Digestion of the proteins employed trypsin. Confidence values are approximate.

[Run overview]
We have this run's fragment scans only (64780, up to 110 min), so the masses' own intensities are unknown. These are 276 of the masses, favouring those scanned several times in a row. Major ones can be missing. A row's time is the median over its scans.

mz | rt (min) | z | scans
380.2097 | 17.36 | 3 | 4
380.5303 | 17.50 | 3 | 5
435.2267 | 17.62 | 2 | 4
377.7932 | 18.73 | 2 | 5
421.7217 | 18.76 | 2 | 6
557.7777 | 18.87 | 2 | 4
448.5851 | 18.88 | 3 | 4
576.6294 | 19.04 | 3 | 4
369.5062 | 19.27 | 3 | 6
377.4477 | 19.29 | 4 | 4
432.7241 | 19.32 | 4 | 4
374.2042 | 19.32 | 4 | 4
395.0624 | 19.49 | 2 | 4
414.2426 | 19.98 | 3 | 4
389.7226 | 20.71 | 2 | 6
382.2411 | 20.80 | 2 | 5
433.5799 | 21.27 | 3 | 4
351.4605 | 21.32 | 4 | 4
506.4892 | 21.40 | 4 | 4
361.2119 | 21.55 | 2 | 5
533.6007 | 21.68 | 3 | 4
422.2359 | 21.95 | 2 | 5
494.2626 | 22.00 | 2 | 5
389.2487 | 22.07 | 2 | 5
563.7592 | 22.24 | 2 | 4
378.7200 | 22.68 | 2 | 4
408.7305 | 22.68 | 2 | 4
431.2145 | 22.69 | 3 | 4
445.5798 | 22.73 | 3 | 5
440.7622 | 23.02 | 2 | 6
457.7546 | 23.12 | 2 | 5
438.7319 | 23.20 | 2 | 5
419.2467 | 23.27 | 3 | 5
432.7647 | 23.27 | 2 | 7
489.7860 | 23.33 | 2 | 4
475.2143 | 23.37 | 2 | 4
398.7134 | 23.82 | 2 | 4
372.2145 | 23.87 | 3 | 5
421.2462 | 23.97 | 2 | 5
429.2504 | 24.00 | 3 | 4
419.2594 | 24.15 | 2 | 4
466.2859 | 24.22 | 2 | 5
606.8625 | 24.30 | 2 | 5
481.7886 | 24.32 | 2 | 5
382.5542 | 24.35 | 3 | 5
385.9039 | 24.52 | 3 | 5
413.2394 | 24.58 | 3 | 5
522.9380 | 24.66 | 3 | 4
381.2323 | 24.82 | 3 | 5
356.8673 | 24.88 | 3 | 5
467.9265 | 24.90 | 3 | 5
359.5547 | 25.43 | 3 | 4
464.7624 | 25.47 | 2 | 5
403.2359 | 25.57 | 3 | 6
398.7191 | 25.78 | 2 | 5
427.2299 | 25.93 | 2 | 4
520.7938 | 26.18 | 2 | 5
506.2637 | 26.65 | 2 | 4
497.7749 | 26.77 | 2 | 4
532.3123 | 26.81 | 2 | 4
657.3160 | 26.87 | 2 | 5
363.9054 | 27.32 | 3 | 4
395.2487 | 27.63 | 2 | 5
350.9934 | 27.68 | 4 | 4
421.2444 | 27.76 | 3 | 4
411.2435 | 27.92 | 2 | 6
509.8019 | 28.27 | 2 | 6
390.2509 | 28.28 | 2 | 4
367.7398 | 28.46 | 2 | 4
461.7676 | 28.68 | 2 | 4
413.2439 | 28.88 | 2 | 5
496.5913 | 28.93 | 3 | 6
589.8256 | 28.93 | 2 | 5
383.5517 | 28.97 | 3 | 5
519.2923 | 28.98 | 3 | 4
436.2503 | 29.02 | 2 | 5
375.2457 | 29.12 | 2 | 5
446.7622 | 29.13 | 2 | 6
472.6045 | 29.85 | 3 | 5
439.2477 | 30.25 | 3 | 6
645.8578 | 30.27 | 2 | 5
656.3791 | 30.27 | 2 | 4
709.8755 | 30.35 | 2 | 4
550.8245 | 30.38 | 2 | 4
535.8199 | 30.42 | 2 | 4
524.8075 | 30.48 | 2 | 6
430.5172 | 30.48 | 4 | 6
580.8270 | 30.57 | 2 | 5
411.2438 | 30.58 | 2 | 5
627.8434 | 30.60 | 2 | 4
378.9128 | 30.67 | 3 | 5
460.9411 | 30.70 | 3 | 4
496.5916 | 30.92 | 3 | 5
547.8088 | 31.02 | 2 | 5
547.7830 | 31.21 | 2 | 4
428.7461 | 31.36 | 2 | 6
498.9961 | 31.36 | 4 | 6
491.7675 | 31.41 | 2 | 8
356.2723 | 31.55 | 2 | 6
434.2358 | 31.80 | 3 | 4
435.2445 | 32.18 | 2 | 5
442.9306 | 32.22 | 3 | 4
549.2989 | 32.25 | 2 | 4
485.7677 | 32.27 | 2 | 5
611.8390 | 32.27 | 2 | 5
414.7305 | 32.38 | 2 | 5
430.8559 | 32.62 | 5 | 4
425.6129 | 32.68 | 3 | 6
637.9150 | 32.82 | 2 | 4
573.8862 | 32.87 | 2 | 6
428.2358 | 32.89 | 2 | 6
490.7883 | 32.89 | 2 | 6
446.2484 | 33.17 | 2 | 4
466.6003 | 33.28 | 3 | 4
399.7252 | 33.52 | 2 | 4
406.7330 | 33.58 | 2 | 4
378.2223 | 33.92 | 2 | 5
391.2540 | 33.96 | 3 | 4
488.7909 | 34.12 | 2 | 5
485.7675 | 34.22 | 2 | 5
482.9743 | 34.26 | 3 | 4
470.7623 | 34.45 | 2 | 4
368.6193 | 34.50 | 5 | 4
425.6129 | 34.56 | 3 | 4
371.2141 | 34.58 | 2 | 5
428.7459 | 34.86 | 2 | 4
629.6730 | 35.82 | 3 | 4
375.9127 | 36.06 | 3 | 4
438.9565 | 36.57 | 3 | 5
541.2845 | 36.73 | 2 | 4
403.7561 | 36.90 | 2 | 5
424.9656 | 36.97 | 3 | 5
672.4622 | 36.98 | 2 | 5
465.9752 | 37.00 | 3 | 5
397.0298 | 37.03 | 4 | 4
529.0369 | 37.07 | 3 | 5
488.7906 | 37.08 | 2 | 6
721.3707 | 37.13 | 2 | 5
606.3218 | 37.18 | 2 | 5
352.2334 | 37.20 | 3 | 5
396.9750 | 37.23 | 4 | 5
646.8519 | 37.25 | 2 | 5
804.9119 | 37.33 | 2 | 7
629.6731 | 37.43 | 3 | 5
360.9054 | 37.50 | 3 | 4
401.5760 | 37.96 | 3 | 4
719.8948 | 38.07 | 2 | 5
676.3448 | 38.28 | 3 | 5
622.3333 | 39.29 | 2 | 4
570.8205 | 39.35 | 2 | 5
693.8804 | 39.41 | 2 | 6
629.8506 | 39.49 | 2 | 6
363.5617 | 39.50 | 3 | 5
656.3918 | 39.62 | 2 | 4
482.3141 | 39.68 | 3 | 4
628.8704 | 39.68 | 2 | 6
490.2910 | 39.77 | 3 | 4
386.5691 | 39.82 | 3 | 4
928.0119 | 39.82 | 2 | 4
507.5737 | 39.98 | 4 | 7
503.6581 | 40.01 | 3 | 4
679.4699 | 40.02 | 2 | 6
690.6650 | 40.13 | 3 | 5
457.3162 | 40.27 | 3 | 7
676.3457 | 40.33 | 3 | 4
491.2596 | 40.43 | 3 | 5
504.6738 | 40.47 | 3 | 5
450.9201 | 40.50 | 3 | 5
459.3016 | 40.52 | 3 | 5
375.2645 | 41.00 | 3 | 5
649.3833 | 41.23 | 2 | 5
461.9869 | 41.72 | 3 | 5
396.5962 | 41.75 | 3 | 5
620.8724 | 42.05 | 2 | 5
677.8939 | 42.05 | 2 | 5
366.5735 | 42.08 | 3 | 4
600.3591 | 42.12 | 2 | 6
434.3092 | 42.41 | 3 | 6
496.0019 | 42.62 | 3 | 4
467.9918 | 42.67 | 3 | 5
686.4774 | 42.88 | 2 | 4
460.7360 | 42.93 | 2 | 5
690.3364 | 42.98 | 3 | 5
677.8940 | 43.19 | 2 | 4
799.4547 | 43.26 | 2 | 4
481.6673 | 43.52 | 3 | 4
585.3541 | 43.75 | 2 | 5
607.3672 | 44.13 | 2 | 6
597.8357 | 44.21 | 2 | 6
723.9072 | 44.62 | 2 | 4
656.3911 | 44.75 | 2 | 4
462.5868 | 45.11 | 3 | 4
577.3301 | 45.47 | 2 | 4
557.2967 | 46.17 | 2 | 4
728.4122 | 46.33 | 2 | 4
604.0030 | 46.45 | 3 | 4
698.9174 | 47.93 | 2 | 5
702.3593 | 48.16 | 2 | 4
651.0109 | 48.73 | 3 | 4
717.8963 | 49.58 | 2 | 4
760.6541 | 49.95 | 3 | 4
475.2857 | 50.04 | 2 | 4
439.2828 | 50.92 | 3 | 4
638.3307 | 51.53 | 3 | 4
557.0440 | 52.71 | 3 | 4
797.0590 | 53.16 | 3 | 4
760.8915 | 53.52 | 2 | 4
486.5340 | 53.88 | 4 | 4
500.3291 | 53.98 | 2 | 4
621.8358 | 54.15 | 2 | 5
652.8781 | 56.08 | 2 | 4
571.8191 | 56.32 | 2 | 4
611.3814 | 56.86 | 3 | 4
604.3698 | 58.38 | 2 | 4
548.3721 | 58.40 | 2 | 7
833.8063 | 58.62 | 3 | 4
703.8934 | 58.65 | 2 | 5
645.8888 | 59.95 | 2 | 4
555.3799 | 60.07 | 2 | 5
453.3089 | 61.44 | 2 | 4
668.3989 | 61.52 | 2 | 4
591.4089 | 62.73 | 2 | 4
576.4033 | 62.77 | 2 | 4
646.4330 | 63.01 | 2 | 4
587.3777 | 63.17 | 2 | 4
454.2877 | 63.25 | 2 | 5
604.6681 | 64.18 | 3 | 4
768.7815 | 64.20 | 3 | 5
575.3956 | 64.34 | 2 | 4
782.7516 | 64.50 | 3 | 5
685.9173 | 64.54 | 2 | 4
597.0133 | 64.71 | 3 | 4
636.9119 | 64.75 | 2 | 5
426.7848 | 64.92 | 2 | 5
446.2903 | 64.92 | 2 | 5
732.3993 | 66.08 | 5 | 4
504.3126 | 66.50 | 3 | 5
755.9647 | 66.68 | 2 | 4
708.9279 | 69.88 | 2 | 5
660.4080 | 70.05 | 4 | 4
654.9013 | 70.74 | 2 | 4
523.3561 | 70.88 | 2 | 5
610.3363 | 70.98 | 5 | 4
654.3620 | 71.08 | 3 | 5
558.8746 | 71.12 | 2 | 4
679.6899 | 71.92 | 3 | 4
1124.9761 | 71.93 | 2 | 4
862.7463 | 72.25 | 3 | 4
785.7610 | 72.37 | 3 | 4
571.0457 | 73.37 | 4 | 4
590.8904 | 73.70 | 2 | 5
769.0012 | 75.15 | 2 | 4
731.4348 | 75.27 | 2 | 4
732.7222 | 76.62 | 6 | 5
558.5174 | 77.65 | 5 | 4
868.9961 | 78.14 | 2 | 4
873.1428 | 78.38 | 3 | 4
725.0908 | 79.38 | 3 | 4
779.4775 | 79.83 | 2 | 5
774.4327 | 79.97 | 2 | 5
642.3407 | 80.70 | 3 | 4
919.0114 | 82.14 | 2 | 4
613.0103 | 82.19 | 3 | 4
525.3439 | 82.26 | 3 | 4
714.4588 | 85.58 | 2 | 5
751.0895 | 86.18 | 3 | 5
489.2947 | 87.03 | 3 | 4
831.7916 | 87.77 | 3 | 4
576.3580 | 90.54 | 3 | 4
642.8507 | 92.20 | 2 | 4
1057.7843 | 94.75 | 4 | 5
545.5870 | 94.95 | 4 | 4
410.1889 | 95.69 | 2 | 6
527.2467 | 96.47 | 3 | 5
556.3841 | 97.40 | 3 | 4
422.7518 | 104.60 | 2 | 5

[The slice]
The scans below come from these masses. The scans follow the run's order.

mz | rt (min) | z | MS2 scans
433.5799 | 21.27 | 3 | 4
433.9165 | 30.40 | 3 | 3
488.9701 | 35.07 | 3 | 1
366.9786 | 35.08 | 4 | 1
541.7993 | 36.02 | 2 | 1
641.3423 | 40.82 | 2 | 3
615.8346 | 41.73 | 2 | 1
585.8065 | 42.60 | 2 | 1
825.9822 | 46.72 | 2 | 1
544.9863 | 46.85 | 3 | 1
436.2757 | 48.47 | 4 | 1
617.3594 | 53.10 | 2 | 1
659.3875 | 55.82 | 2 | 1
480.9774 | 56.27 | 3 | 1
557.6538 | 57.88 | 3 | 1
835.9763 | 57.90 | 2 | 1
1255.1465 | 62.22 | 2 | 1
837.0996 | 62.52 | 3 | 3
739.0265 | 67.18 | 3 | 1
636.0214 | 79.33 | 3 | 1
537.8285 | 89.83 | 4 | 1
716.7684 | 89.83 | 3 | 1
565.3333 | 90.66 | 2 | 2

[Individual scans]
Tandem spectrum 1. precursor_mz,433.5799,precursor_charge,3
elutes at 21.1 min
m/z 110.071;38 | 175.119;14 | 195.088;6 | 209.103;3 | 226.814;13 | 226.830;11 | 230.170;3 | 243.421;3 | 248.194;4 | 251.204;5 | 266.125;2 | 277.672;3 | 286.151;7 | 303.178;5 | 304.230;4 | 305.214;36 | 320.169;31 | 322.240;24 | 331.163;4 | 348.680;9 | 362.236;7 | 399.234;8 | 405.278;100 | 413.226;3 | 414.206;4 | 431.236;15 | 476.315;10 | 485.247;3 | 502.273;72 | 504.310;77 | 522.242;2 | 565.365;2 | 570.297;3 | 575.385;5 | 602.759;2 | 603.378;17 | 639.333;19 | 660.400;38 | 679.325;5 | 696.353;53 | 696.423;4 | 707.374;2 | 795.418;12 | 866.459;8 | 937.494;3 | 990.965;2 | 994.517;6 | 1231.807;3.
Best hit: [TMTpro]-GAAVGHAQQR (confidence 0.99)
Marked peaks:
Imm-H: 110.071
y1: 175.119
int. GH: 195.088
int. HA: 209.103
int. GHA: 266.125
y2-17: 286.151
y2: 303.178
whole tag: 305.214
y5^2: 320.169
y6^2: 348.680
b1: 362.236
b6^2: 399.234
a2: 405.278
y3-18: 413.226
y3-17: 414.206
y3: 431.236
a3: 476.315
y4-17: 485.247
y4: 502.273
b3: 504.310
a4: 575.385
b4: 603.378
y5: 639.333
b5: 660.400
y6-17: 679.325
y6: 696.353
y7: 795.418
y8: 866.459
y9: 937.494

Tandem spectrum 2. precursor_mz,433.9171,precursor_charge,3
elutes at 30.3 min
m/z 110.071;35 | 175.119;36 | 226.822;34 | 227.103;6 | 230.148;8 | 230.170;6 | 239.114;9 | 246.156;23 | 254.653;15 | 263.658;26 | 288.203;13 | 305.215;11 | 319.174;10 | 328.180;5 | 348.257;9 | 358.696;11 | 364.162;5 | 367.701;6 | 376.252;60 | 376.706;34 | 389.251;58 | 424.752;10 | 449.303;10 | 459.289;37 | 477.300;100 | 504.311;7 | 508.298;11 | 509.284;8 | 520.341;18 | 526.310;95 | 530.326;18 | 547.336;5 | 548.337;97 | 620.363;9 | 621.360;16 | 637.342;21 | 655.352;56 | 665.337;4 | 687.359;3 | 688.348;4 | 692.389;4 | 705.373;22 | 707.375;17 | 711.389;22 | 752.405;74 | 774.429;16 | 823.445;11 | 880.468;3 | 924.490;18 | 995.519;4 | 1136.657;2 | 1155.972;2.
Best hit: [TMTpro]-ATAPEHTIR (confidence 0.99)
Marked peaks:
Imm-H: 110.071
y1: 175.119
int. PE: 227.103
int. HT: 239.114
y4-18^2: 254.653
y4^2: 263.658
y2: 288.203
whole tag: 305.215
y5-18^2: 319.174
y5^2: 328.180
a1: 348.257
int. PEH: 364.162
y6-18^2: 367.701
b1: 376.252
y6^2: 376.706
y3: 389.251
a2: 449.303
b2-18: 459.289
b2: 477.300
y4-18: 508.298
y4-17: 509.284
a3: 520.341
y4: 526.310
b3-18: 530.326
b3: 548.337
y5-18: 637.342
y5: 655.352
y6: 752.405
b5: 774.429
y7: 823.445
y8: 924.490

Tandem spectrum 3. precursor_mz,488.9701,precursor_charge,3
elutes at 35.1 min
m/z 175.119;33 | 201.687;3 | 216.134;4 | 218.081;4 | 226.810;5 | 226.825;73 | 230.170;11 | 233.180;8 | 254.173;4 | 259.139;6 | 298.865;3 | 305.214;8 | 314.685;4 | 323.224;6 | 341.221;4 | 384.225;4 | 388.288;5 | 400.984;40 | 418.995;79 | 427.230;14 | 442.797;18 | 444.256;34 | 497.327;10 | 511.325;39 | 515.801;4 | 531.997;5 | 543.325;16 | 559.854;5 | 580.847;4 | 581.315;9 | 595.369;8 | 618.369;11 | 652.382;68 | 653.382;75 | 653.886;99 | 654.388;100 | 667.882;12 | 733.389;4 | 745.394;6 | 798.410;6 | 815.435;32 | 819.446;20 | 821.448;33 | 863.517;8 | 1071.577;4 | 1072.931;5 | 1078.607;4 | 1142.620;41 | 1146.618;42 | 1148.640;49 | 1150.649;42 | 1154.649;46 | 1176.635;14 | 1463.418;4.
Best hit: [TMTpro]-FK[TMTpro]HPATR (confidence 0.90)
Marked peaks:
y1: 175.119
y2-17: 259.139
whole tag: 305.214
y4-17: 427.230
b2^2: 442.797
y4: 444.256
b3^2: 511.325
b4^2: 559.854
y5: 581.315
b5^2: 595.369

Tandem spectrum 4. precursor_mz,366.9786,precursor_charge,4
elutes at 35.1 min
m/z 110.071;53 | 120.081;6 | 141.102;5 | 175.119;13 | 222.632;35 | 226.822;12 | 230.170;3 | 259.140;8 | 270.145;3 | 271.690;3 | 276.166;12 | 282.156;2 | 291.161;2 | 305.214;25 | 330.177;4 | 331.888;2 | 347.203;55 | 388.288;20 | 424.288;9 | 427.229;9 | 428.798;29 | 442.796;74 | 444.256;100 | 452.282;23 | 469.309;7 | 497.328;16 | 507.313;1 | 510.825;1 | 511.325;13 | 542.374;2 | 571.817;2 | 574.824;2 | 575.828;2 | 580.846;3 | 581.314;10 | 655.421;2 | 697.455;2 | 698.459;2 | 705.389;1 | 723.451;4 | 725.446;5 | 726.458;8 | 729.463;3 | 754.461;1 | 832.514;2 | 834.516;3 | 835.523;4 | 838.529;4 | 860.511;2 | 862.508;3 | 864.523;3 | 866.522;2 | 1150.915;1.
The same neutral mass as scan 3, in a different charge state and at about the same time. Recurring here: that scan's b2^2, b3^2, y1, y4 and y5.
Best hit: [TMTpro]-FK[TMTpro]HPATR (confidence 0.99)
Marked peaks:
Imm-H: 110.071
Imm-F: 120.081
y1: 175.119
y4^2: 222.632
y2-17: 259.140
int. PAT: 270.145
y2: 276.166
y5-18^2: 282.156
y5^2: 291.161
whole tag: 305.214
y3-17: 330.177
y3: 347.203
a1: 424.288
y4-17: 427.229
b2^2: 442.796
y4: 444.256
b1: 452.282
y6^2: 507.313
b3^2: 511.325
y5: 581.314

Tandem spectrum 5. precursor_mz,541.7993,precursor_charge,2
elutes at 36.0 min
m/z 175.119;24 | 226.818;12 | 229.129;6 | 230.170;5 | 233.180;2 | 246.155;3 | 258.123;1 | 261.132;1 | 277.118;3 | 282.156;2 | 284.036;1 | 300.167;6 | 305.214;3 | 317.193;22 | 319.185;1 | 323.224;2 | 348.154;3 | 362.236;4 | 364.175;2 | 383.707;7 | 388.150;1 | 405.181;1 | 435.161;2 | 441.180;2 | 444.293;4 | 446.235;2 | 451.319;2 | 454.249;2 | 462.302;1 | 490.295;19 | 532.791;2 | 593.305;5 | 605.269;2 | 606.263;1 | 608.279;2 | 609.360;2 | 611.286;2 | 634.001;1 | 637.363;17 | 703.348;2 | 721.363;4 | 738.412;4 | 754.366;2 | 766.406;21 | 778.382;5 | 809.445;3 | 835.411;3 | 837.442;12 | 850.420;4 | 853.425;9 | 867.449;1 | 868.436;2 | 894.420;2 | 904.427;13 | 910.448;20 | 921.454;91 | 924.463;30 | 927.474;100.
Best hit: [TMTpro]-GQFEAAR (confidence 0.99)
Marked peaks:
y1: 175.119
y2-17: 229.129
y2: 246.155
y3-17: 300.167
whole tag: 305.214
y3: 317.193
int. FEA: 348.154
b1: 362.236
y4: 446.235
a2: 462.302
b2: 490.295
precursor-18^2: 532.791
y5: 593.305
b3: 637.363
y6-18: 703.348
y6: 721.363
a4: 738.412
b4: 766.406
a5: 809.445
b5: 837.442

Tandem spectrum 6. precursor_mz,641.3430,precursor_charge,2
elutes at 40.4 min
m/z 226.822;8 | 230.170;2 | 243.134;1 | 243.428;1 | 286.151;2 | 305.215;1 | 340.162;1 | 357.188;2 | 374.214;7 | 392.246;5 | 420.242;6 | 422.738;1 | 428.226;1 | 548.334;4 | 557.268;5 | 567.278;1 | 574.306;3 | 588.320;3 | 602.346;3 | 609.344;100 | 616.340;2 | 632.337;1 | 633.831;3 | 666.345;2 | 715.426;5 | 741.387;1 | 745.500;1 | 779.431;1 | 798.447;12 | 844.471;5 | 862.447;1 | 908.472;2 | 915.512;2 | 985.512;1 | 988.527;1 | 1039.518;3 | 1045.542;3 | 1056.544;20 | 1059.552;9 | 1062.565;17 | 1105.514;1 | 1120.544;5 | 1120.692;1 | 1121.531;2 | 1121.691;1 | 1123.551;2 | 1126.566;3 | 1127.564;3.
Best hit: [TMTpro]-DM[Oxidation]VLEAQR (confidence 0.90)
Marked peaks:
y2-17: 286.151
whole tag: 305.215
y3-17: 357.188
y3: 374.214
a1: 392.246
b1: 420.242
b2: 567.278
b3-64: 602.346
precursor-64^2: 609.344
y5: 616.340
precursor-18^2: 632.337
b3: 666.345
b4: 779.431
y7-64: 798.447
b5-64: 844.471
y7: 862.447
b5: 908.472
b6-64: 915.512

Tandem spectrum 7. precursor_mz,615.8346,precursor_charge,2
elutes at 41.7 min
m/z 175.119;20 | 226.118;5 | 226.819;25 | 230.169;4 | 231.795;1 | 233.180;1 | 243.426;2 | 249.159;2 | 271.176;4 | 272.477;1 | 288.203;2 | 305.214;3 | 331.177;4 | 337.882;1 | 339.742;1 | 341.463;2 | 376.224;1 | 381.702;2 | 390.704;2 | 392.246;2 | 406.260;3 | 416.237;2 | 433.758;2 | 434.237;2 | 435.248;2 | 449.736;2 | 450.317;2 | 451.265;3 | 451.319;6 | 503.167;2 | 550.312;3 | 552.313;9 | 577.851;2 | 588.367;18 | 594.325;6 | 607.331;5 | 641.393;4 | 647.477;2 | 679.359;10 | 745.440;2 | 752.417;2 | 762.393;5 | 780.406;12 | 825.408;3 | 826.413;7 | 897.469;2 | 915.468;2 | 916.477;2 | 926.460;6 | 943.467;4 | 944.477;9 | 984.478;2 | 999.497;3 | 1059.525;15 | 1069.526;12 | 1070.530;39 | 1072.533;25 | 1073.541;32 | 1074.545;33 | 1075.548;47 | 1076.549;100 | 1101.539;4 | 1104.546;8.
Best hit: [TMTpro]-TGSETYLR (confidence 0.99)
Marked peaks:
y1: 175.119
y2-17: 271.176
y2: 288.203
whole tag: 305.214
b1: 406.260
y3-17: 434.237
y3: 451.265
b3: 550.312
y4: 552.313
b4: 679.359
b5-18: 762.393
b5: 780.406
y7: 825.408
a6: 915.468
a6 13C: 916.477
b6: 943.467

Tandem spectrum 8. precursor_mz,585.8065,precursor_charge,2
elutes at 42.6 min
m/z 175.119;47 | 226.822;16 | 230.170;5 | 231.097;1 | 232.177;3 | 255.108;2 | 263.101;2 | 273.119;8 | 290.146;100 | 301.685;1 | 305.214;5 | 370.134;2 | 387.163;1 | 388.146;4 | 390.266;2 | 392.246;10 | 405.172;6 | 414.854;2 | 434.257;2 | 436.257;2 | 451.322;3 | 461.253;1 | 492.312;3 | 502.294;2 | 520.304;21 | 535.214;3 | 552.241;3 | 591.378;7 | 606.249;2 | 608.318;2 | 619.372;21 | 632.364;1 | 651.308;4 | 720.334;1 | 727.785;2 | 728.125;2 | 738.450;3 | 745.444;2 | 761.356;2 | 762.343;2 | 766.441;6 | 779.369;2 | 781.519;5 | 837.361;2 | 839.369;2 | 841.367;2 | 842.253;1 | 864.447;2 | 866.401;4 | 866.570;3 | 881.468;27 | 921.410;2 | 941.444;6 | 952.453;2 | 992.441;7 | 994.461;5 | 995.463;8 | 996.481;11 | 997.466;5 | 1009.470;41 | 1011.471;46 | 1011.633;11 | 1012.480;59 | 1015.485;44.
Best hit: [TMTpro]-SQVFDDR (confidence 0.99)
Marked peaks:
y1: 175.119
int. FD: 263.101
y2-17: 273.119
y2: 290.146
whole tag: 305.214
y3-18: 387.163
y3-17: 388.146
b1: 392.246
y3: 405.172
a2: 492.312
b2-18: 502.294
b2: 520.304
y4-17: 535.214
y4: 552.241
a3: 591.378
b3: 619.372
y5: 651.308
a4: 738.450
y6-18: 761.356
y6-17: 762.343
b4: 766.441
y6: 779.369
b5-17: 864.447
b5: 881.468

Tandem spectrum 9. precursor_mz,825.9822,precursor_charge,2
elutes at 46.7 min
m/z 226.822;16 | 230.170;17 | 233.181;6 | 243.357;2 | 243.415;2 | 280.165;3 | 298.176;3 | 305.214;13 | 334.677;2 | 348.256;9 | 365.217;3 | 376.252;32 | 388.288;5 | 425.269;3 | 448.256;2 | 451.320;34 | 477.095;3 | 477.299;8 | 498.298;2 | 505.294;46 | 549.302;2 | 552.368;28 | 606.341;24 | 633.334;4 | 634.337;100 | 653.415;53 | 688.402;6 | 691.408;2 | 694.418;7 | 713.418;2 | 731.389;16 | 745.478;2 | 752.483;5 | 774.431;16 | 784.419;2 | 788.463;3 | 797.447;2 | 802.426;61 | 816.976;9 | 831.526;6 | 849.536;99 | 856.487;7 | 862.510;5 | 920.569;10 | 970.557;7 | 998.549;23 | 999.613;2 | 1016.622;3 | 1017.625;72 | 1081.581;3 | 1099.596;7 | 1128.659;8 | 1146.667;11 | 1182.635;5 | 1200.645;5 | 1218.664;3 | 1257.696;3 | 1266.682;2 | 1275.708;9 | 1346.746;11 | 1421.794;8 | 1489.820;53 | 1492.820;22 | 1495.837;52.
Best hit: [TMTpro]-AEEPAPVTTK[TMTpro] (confidence 0.99)
Marked peaks:
int. PVT-18: 280.165
int. PVT: 298.176
whole tag: 305.214
a1: 348.256
int. PAPV: 365.217
b1: 376.252
y5^2: 425.269
y1: 451.320
a2: 477.299
b2: 505.294
y2: 552.368
a3: 606.341
b3: 634.337
y3: 653.415
b4: 731.389
y4: 752.483
a5: 774.431
b5-18: 784.419
b5: 802.426
precursor-18^2: 816.976
y5-18: 831.526
y5: 849.536
y6: 920.569
a7: 970.557
b7: 998.549
y7-18: 999.613
y7: 1017.625
b8-18: 1081.581
b8: 1099.596
y8-18: 1128.659
y8: 1146.667
b9-18: 1182.635
b9: 1200.645
y9-18: 1257.696
y9: 1275.708

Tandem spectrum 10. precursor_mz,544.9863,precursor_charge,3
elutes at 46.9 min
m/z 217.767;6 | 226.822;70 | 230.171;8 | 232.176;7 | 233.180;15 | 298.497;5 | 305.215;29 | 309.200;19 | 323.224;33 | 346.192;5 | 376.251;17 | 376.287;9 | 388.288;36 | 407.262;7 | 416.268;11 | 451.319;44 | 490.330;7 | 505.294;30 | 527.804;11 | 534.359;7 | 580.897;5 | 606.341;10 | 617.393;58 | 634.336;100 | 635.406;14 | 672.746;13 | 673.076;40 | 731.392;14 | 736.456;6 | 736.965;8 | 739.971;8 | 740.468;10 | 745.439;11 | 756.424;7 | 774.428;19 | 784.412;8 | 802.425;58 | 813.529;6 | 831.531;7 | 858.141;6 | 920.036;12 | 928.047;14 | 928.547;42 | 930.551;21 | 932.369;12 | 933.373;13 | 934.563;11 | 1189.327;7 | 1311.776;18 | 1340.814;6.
Relative to scan 9, the neutral mass is about 18.01 Da lighter. Recurring here: that scan's b1, b2, b3, b4, b5 and y1. Moved by the same mass, divided by the ion's charge: that scan's y2 to 534.359, y3 to 635.406, y5 to 831.531, y5^2 to 416.268.
Best hit: [TMTpro]-AEEPAPVTT[Dehydrated]K[TMTpro] (confidence 0.70); else [TMTpro]-AEEPAPVT[Dehydrated]TK[TMTpro] (confidence 0.20)
These differ only in where the modification sits.
Marked peaks (first sequence):
whole tag: 305.215
y3-18^2: 309.200
b1: 376.251
y5-18^2: 407.262
y5^2: 416.268
y1: 451.319
b2: 505.294
y2: 534.359
a3: 606.341
y3-18: 617.393
b3: 634.336
y3: 635.406
b4: 731.392
a5: 774.428
b5-18: 784.412
b5: 802.425
y5-18: 813.529
y5: 831.531

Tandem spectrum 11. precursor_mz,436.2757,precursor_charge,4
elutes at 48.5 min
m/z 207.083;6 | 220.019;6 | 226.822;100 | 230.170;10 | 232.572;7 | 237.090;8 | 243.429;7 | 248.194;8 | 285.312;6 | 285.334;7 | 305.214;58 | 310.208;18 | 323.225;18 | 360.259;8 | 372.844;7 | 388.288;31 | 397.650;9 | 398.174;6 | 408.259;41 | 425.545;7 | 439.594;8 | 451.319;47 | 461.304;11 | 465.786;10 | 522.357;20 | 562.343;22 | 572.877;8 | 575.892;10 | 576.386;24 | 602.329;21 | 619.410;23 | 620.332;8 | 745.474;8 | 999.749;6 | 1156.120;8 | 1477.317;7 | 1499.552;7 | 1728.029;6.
Best hit: [TMTpro]-MPSAK[TMTpro]PAK[TMTpro] (confidence 0.99)
Marked peaks:
whole tag: 305.214
y3^2: 310.208
a1: 408.259
y1: 451.319
y2: 522.357
b5^2: 562.343
b3-18: 602.329
y3: 619.410

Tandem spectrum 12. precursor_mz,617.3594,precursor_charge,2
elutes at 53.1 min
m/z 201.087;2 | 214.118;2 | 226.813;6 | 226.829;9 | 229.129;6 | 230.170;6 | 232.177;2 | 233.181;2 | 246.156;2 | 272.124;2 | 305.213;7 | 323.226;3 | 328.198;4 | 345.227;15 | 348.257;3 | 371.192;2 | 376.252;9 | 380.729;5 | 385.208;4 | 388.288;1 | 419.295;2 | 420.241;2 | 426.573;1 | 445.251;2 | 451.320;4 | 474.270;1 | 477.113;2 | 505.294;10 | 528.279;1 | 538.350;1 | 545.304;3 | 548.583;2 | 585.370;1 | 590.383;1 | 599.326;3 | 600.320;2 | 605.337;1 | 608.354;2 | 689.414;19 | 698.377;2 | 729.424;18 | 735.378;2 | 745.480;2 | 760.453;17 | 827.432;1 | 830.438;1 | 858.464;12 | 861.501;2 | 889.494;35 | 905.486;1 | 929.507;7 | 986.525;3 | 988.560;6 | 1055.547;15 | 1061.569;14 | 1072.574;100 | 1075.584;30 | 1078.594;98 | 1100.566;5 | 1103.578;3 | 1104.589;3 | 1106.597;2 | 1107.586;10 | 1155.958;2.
Best hit: [TMTpro]-AELAAEVAR (confidence 0.99)
Marked peaks:
y2-17: 229.129
y2: 246.156
int. AAE: 272.124
whole tag: 305.213
y3-17: 328.198
y3: 345.227
a1: 348.257
int. AAEV: 371.192
b1: 376.252
int. ELAA: 385.208
y4: 474.270
b2: 505.294
y5-17: 528.279
y5: 545.304
a3: 590.383
precursor-18^2: 608.354
b4: 689.414
y7: 729.424
b5: 760.453
y8: 858.464
a6: 861.501
b6: 889.494
b7: 988.560

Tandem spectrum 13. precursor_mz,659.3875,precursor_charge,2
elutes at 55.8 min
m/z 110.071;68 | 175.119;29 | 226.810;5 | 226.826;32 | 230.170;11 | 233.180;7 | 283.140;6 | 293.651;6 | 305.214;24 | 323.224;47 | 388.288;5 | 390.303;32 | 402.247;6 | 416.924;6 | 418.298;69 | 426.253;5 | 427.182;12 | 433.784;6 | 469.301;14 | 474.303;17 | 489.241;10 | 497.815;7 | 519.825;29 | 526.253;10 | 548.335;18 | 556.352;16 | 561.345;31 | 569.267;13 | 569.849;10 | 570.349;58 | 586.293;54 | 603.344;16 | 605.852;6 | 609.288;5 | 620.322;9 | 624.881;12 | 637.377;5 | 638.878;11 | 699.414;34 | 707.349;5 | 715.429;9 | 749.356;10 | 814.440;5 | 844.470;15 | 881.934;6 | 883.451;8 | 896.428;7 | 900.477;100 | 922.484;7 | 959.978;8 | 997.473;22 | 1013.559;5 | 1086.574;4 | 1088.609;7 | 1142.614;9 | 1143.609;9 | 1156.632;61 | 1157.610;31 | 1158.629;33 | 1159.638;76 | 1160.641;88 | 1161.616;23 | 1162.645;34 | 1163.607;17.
Best hit: [TMTpro]-IPAEEVTVR (confidence 0.98)
Marked peaks:
y1: 175.119
whole tag: 305.214
a1: 390.303
b1: 418.298
int. PAEE: 427.182
y4: 474.303
int. PAEEV: 526.253
y5: 603.344
b4: 715.429
b5: 844.470
y8-17: 883.451
y8: 900.477
Probable second peptide in the scan: [TMTpro]-AEDSPLGGLR [z=2] - y4 402.247, b3 620.322, y7 699.414, b4 707.349, y8 814.440

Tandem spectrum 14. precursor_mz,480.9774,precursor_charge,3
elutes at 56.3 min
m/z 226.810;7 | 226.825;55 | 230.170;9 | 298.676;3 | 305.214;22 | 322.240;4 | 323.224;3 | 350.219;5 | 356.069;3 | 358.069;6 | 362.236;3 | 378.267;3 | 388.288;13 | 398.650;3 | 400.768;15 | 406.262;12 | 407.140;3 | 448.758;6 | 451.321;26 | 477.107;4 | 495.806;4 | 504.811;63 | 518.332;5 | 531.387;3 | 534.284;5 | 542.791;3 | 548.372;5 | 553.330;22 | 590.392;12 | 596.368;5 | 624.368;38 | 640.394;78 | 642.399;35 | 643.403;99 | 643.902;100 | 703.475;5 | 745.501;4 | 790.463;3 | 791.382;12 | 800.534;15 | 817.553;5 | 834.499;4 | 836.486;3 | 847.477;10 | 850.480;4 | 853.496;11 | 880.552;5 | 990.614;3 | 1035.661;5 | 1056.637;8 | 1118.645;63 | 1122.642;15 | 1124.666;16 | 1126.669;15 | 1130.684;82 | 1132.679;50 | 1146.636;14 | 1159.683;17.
Best hit: [TMTpro]-TFAPLRK[TMTpro] (confidence 0.95)
Marked peaks:
whole tag: 305.214
a1: 378.267
y4-17^2: 400.768
b1: 406.262
y1: 451.321
b6^2: 495.806
y6^2: 518.332
b2: 553.330
y2-17: 590.392
a3: 596.368
b3: 624.368
y3-17: 703.475
y4-17: 800.534
y4: 817.553
b5: 834.499
b6: 990.614
y6: 1035.661

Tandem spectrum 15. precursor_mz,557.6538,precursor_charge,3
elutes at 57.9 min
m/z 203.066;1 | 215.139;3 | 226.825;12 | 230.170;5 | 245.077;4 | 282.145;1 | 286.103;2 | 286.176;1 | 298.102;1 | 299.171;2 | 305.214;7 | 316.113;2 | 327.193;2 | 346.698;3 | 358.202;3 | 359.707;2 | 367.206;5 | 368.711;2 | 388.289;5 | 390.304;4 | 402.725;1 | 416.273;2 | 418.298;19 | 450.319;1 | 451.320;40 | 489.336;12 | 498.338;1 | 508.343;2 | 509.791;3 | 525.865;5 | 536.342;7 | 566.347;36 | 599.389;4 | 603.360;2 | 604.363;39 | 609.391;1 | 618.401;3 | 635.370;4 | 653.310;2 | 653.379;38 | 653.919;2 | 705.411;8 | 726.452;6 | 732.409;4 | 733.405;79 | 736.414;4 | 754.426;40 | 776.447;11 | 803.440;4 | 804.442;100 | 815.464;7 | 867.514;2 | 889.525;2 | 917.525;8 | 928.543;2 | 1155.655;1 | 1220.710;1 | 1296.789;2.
Best hit: [TMTpro]-IADEAITSDK[TMTpro] (confidence 0.99)
Marked peaks:
int. SD: 203.066
int. IT: 215.139
int. DE: 245.077
int. AIT: 286.176
int. ADE-18: 298.102
whole tag: 305.214
int. ADE: 316.113
y3^2: 327.193
y4-18^2: 368.711
a1: 390.304
b1: 418.298
y1: 451.320
b2: 489.336
y2: 566.347
b3: 604.363
y3-18: 635.370
y3: 653.379
a4: 705.411
b4: 733.405
y4-18: 736.414
y4: 754.426
a5: 776.447
b5: 804.442
y5: 867.514
a6: 889.525
b6: 917.525

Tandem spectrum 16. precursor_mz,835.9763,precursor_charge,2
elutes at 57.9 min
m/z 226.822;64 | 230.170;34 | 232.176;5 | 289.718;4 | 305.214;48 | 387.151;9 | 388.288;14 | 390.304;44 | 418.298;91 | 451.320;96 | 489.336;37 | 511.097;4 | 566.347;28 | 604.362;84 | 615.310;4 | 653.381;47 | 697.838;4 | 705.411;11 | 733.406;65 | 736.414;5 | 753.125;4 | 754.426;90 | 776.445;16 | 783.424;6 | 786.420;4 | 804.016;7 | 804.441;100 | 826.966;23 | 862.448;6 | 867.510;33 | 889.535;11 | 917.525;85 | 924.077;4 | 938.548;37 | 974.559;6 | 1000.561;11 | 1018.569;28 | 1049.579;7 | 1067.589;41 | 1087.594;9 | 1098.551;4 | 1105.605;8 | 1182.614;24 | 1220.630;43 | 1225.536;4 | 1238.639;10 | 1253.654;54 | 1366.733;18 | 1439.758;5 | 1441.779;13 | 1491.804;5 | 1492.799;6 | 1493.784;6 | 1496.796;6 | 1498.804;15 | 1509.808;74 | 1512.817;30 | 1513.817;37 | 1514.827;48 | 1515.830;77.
Same neutral mass as scan 15, in a different charge state and at about the same time. Shared peaks include scan 15's b4, b5, b6, y1, y2, y3, y4 and y5.
Best hit: [TMTpro]-IADEAITSDK[TMTpro] (confidence 0.99)
Marked peaks:
whole tag: 305.214
int. ADEA: 387.151
a1: 390.304
b1: 418.298
y1: 451.320
b2: 489.336
y2: 566.347
b3: 604.362
y3: 653.381
a4: 705.411
b4: 733.406
y4-18: 736.414
y4: 754.426
a5: 776.445
b5: 804.441
precursor-18^2: 826.966
y5: 867.510
a6: 889.535
b6: 917.525
y6: 938.548
b7-18: 1000.561
b7: 1018.569
y7-18: 1049.579
y7: 1067.589
b8-18: 1087.594
b8: 1105.605
y8: 1182.614
b9: 1220.630
y9: 1253.654

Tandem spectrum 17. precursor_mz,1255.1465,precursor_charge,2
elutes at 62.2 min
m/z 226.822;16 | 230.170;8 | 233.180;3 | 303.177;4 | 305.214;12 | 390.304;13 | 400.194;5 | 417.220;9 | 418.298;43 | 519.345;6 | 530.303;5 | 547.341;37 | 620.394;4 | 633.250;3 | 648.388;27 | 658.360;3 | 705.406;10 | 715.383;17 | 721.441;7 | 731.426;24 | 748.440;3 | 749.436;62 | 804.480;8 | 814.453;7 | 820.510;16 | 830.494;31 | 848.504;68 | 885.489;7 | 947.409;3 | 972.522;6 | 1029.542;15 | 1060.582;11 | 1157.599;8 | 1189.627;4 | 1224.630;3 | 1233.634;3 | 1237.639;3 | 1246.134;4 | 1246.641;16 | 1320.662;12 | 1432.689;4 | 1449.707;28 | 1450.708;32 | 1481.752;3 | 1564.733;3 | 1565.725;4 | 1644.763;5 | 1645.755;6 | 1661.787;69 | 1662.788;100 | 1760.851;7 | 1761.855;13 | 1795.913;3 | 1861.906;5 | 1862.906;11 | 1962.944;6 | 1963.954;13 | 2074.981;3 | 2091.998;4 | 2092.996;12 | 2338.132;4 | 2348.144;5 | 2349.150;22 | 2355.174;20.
Best hit: [TMTpro]-LETTVPDEYQGSAVGQINQR (confidence 0.99)
Marked peaks:
y2: 303.177
whole tag: 305.214
a1: 390.304
y3-17: 400.194
y3: 417.220
b1: 418.298
a2: 519.345
y4: 530.303
b2: 547.341
a3: 620.394
int. PDEYQ: 633.250
b3: 648.388
y5: 658.360
y6: 715.383
a4: 721.441
b4-18: 731.426
b4: 749.436
y7: 814.453
a5: 820.510
b5-18: 830.494
b5: 848.504
y8: 885.489
y9: 972.522
y10: 1029.542
b7: 1060.582
y11: 1157.599
b8: 1189.627
precursor-18^2: 1246.134
precursor-17^2: 1246.641
y12: 1320.662
y13-17: 1432.689
y13: 1449.707
y13 13C: 1450.708
y14: 1564.733
y14 13C: 1565.725
y15-17: 1644.763
y15-17 13C: 1645.755
y15: 1661.787
y15 13C: 1662.788
y16: 1760.851
y16 13C: 1761.855
y17: 1861.906
y18: 1962.944
y18 13C: 1963.954
y19-17: 2074.981
y19: 2091.998

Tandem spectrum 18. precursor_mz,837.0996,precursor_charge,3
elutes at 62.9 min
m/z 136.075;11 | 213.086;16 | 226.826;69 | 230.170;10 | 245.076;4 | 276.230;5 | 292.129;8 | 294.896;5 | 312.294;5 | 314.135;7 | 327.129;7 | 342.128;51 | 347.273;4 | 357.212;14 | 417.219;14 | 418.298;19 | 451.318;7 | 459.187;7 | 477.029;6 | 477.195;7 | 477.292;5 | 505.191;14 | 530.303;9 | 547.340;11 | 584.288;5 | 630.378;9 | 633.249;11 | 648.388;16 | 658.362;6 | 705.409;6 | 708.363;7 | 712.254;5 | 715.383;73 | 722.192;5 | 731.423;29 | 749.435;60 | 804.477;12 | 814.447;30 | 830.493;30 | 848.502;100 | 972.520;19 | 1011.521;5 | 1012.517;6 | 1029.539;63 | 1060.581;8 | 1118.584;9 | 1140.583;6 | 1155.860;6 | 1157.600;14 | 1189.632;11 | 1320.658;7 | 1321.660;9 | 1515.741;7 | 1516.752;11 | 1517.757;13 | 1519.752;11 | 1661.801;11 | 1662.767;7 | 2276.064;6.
The same neutral mass as scan 17, at another charge. Shared peaks include that scan's y4, y5, y6, y7, y9, y10, y11 and y12.
Best hit: [TMTpro]-LETTVPDEYQGSAVGQINQR (confidence 0.99)
Marked peaks:
Imm-Y: 136.075
int. PD: 213.086
int. DE: 245.076
int. YQ: 292.129
int. PDE: 342.128
y3: 417.219
b1: 418.298
int. PDEY: 505.191
y4: 530.303
b2: 547.340
b3-18: 630.378
int. PDEYQ: 633.249
b3: 648.388
y5: 658.362
y6: 715.383
b4-18: 731.423
b4: 749.435
y7: 814.447
b5-18: 830.493
b5: 848.502
y9: 972.520
y10-18: 1011.521
y10-17: 1012.517
y10: 1029.539
b7: 1060.581
y11-17: 1140.583
y11: 1157.600
b8: 1189.632
y12: 1320.658
y12 13C: 1321.660
b11-18: 1519.752

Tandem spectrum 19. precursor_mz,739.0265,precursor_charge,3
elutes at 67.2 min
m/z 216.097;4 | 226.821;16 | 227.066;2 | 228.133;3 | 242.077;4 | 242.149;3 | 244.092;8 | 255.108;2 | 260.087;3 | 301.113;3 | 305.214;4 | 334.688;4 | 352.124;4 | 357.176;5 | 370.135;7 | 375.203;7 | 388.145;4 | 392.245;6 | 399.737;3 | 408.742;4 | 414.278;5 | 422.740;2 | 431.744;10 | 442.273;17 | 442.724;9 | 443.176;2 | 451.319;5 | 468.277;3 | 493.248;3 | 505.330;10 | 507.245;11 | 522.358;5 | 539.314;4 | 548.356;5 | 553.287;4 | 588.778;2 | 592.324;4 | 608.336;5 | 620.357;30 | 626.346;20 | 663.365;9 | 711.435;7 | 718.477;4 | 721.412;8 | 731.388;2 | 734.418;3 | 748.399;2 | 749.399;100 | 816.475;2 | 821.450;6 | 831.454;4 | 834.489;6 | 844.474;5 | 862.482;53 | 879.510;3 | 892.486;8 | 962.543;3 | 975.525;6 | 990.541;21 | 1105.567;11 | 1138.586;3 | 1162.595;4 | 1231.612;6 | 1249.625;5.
Best hit: [TMTpro]-HPETDEYM[Oxidation]ASADLFLR (confidence 0.90)
Marked peaks:
whole tag: 305.214
b3^2: 334.688
a1: 414.278
b1: 442.273
b5^2: 442.724
b6^2: 507.245
y4: 548.356
b7^2: 588.778
y6: 734.418
y7: 821.450
y8: 892.486
y9-64: 975.525
y10-64: 1138.586

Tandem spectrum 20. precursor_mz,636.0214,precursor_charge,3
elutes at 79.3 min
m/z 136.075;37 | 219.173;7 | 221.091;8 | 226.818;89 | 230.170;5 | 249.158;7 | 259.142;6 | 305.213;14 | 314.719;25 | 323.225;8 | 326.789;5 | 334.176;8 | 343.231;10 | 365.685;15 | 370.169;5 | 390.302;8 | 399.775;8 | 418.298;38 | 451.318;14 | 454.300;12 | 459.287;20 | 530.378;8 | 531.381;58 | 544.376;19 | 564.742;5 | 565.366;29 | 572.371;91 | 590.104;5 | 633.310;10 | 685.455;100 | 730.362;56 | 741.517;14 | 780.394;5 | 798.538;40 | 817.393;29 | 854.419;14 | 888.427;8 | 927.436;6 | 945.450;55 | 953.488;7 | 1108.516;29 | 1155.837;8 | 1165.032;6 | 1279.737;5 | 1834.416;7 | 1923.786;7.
Best hit: [TMTpro]-PGIILYGASPSGQWR (confidence 0.99)
Marked peaks:
Imm-Y: 136.075
int. YG: 221.091
whole tag: 305.213
int. LYG: 334.176
y6^2: 365.685
int. PSGQ: 370.169
b2: 459.287
a3: 544.376
b3: 572.371
y5: 633.310
b4: 685.455
y6: 730.362
b5: 798.538
y7: 817.393
y8: 888.427
y9-18: 927.436
y9: 945.450
y10: 1108.516

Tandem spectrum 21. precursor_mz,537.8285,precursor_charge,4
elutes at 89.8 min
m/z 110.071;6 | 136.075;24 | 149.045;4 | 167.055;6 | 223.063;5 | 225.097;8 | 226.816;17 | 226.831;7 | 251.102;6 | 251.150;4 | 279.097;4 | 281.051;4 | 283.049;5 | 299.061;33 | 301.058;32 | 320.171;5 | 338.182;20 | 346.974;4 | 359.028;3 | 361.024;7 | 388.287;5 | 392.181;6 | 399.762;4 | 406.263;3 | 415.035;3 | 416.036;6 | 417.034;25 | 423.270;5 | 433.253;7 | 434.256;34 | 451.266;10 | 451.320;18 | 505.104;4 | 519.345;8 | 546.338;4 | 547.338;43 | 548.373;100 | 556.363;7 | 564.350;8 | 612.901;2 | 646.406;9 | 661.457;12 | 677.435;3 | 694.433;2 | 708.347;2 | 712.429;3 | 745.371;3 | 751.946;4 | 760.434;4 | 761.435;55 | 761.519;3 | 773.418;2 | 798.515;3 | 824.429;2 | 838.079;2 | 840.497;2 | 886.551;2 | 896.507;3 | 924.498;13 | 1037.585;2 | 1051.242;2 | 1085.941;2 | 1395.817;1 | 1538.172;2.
Best hit: [TMTpro]-EIVDYLLLSHLPK[TMTpro] (confidence 0.99)
Marked peaks:
Imm-H: 110.071
Imm-Y: 136.075
int. SH: 225.097
int. DY-28: 251.102
int. HL: 251.150
int. DY: 279.097
int. LSH-18: 320.171
int. LSH: 338.182
int. DYL: 392.181
y4^2: 399.762
a1: 406.263
b1: 434.256
int. LLSH: 451.266
y1: 451.320
a2: 519.345
b2: 547.338
y2: 548.373
y7^2: 556.363
y8^2: 612.901
b3: 646.406
y3: 661.457
y9^2: 694.433
y10^2: 751.946
b4: 761.435
y4: 798.515
b12-18^2: 840.497
a5: 896.507
b5: 924.498
b6: 1037.585

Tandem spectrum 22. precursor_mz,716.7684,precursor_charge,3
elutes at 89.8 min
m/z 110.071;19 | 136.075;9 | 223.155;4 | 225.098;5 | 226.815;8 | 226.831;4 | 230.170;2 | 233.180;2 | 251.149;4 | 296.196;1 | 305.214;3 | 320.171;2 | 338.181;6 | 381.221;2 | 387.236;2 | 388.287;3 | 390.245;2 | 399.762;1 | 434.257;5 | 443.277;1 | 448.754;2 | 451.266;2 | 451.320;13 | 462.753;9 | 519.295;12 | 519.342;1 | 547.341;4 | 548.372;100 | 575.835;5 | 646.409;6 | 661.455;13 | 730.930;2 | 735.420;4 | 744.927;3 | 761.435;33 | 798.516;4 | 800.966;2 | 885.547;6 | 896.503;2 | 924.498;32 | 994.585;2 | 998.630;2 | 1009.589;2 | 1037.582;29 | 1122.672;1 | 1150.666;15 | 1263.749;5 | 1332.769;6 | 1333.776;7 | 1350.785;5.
The same neutral mass as scan 21, in a different charge state and at about the same time. Shared peaks include scan 21's b4, b5, b6, y1, y2, y3, y4 and y4^2.
Best hit: [TMTpro]-EIVDYLLLSHLPK[TMTpro] (confidence 0.99)
Marked peaks:
Imm-H: 110.071
Imm-Y: 136.075
int. HL-28: 223.155
int. SH: 225.098
int. HL: 251.149
whole tag: 305.214
int. LSH-18: 320.171
int. LSH: 338.181
y4^2: 399.762
b1: 434.257
y5^2: 443.277
int. LLSH: 451.266
y1: 451.320
a2: 519.342
b2: 547.341
y2: 548.372
b3: 646.409
y3: 661.455
b10-18^2: 735.420
b4: 761.435
y4: 798.516
b11^2: 800.966
y5: 885.547
a5: 896.503
b5: 924.498
y6: 998.630
a6: 1009.589
b6: 1037.582
a7: 1122.672
b7: 1150.666
b8: 1263.749
b9-18: 1332.769
b9-18 13C: 1333.776
b9: 1350.785

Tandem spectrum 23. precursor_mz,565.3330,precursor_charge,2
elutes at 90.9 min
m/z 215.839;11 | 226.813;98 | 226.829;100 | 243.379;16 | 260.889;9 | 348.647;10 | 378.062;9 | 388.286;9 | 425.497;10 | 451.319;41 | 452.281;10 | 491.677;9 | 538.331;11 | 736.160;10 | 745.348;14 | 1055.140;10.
Best hit: not identified

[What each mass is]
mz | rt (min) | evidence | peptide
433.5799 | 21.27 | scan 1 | [TMTpro]-GAAVGHAQQR
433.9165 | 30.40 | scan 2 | [TMTpro]-ATAPEHTIR
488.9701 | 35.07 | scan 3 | [TMTpro]-FK[TMTpro]HPATR
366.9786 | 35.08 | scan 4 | [TMTpro]-FK[TMTpro]HPATR
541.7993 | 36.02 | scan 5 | [TMTpro]-GQFEAAR
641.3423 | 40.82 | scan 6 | [TMTpro]-DM[Oxidation]VLEAQR
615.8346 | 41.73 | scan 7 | [TMTpro]-TGSETYLR
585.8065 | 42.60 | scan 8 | [TMTpro]-SQVFDDR
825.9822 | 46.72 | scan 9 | [TMTpro]-AEEPAPVTTK[TMTpro]
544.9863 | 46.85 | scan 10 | [TMTpro]-AEEPAPVTT[Dehydrated]K[TMTpro] (site uncertain)
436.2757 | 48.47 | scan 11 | [TMTpro]-MPSAK[TMTpro]PAK[TMTpro]
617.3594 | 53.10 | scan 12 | [TMTpro]-AELAAEVAR
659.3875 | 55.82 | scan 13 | [TMTpro]-IPAEEVTVR
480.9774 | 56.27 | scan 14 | [TMTpro]-TFAPLRK[TMTpro]
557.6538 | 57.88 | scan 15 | [TMTpro]-IADEAITSDK[TMTpro]
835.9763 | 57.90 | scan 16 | [TMTpro]-IADEAITSDK[TMTpro]
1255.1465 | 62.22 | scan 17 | [TMTpro]-LETTVPDEYQGSAVGQINQR
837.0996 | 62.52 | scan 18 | [TMTpro]-LETTVPDEYQGSAVGQINQR
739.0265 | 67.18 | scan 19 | [TMTpro]-HPETDEYM[Oxidation]ASADLFLR
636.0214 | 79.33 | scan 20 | [TMTpro]-PGIILYGASPSGQWR
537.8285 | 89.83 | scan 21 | [TMTpro]-EIVDYLLLSHLPK[TMTpro]
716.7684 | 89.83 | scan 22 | [TMTpro]-EIVDYLLLSHLPK[TMTpro]
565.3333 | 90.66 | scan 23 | not assigned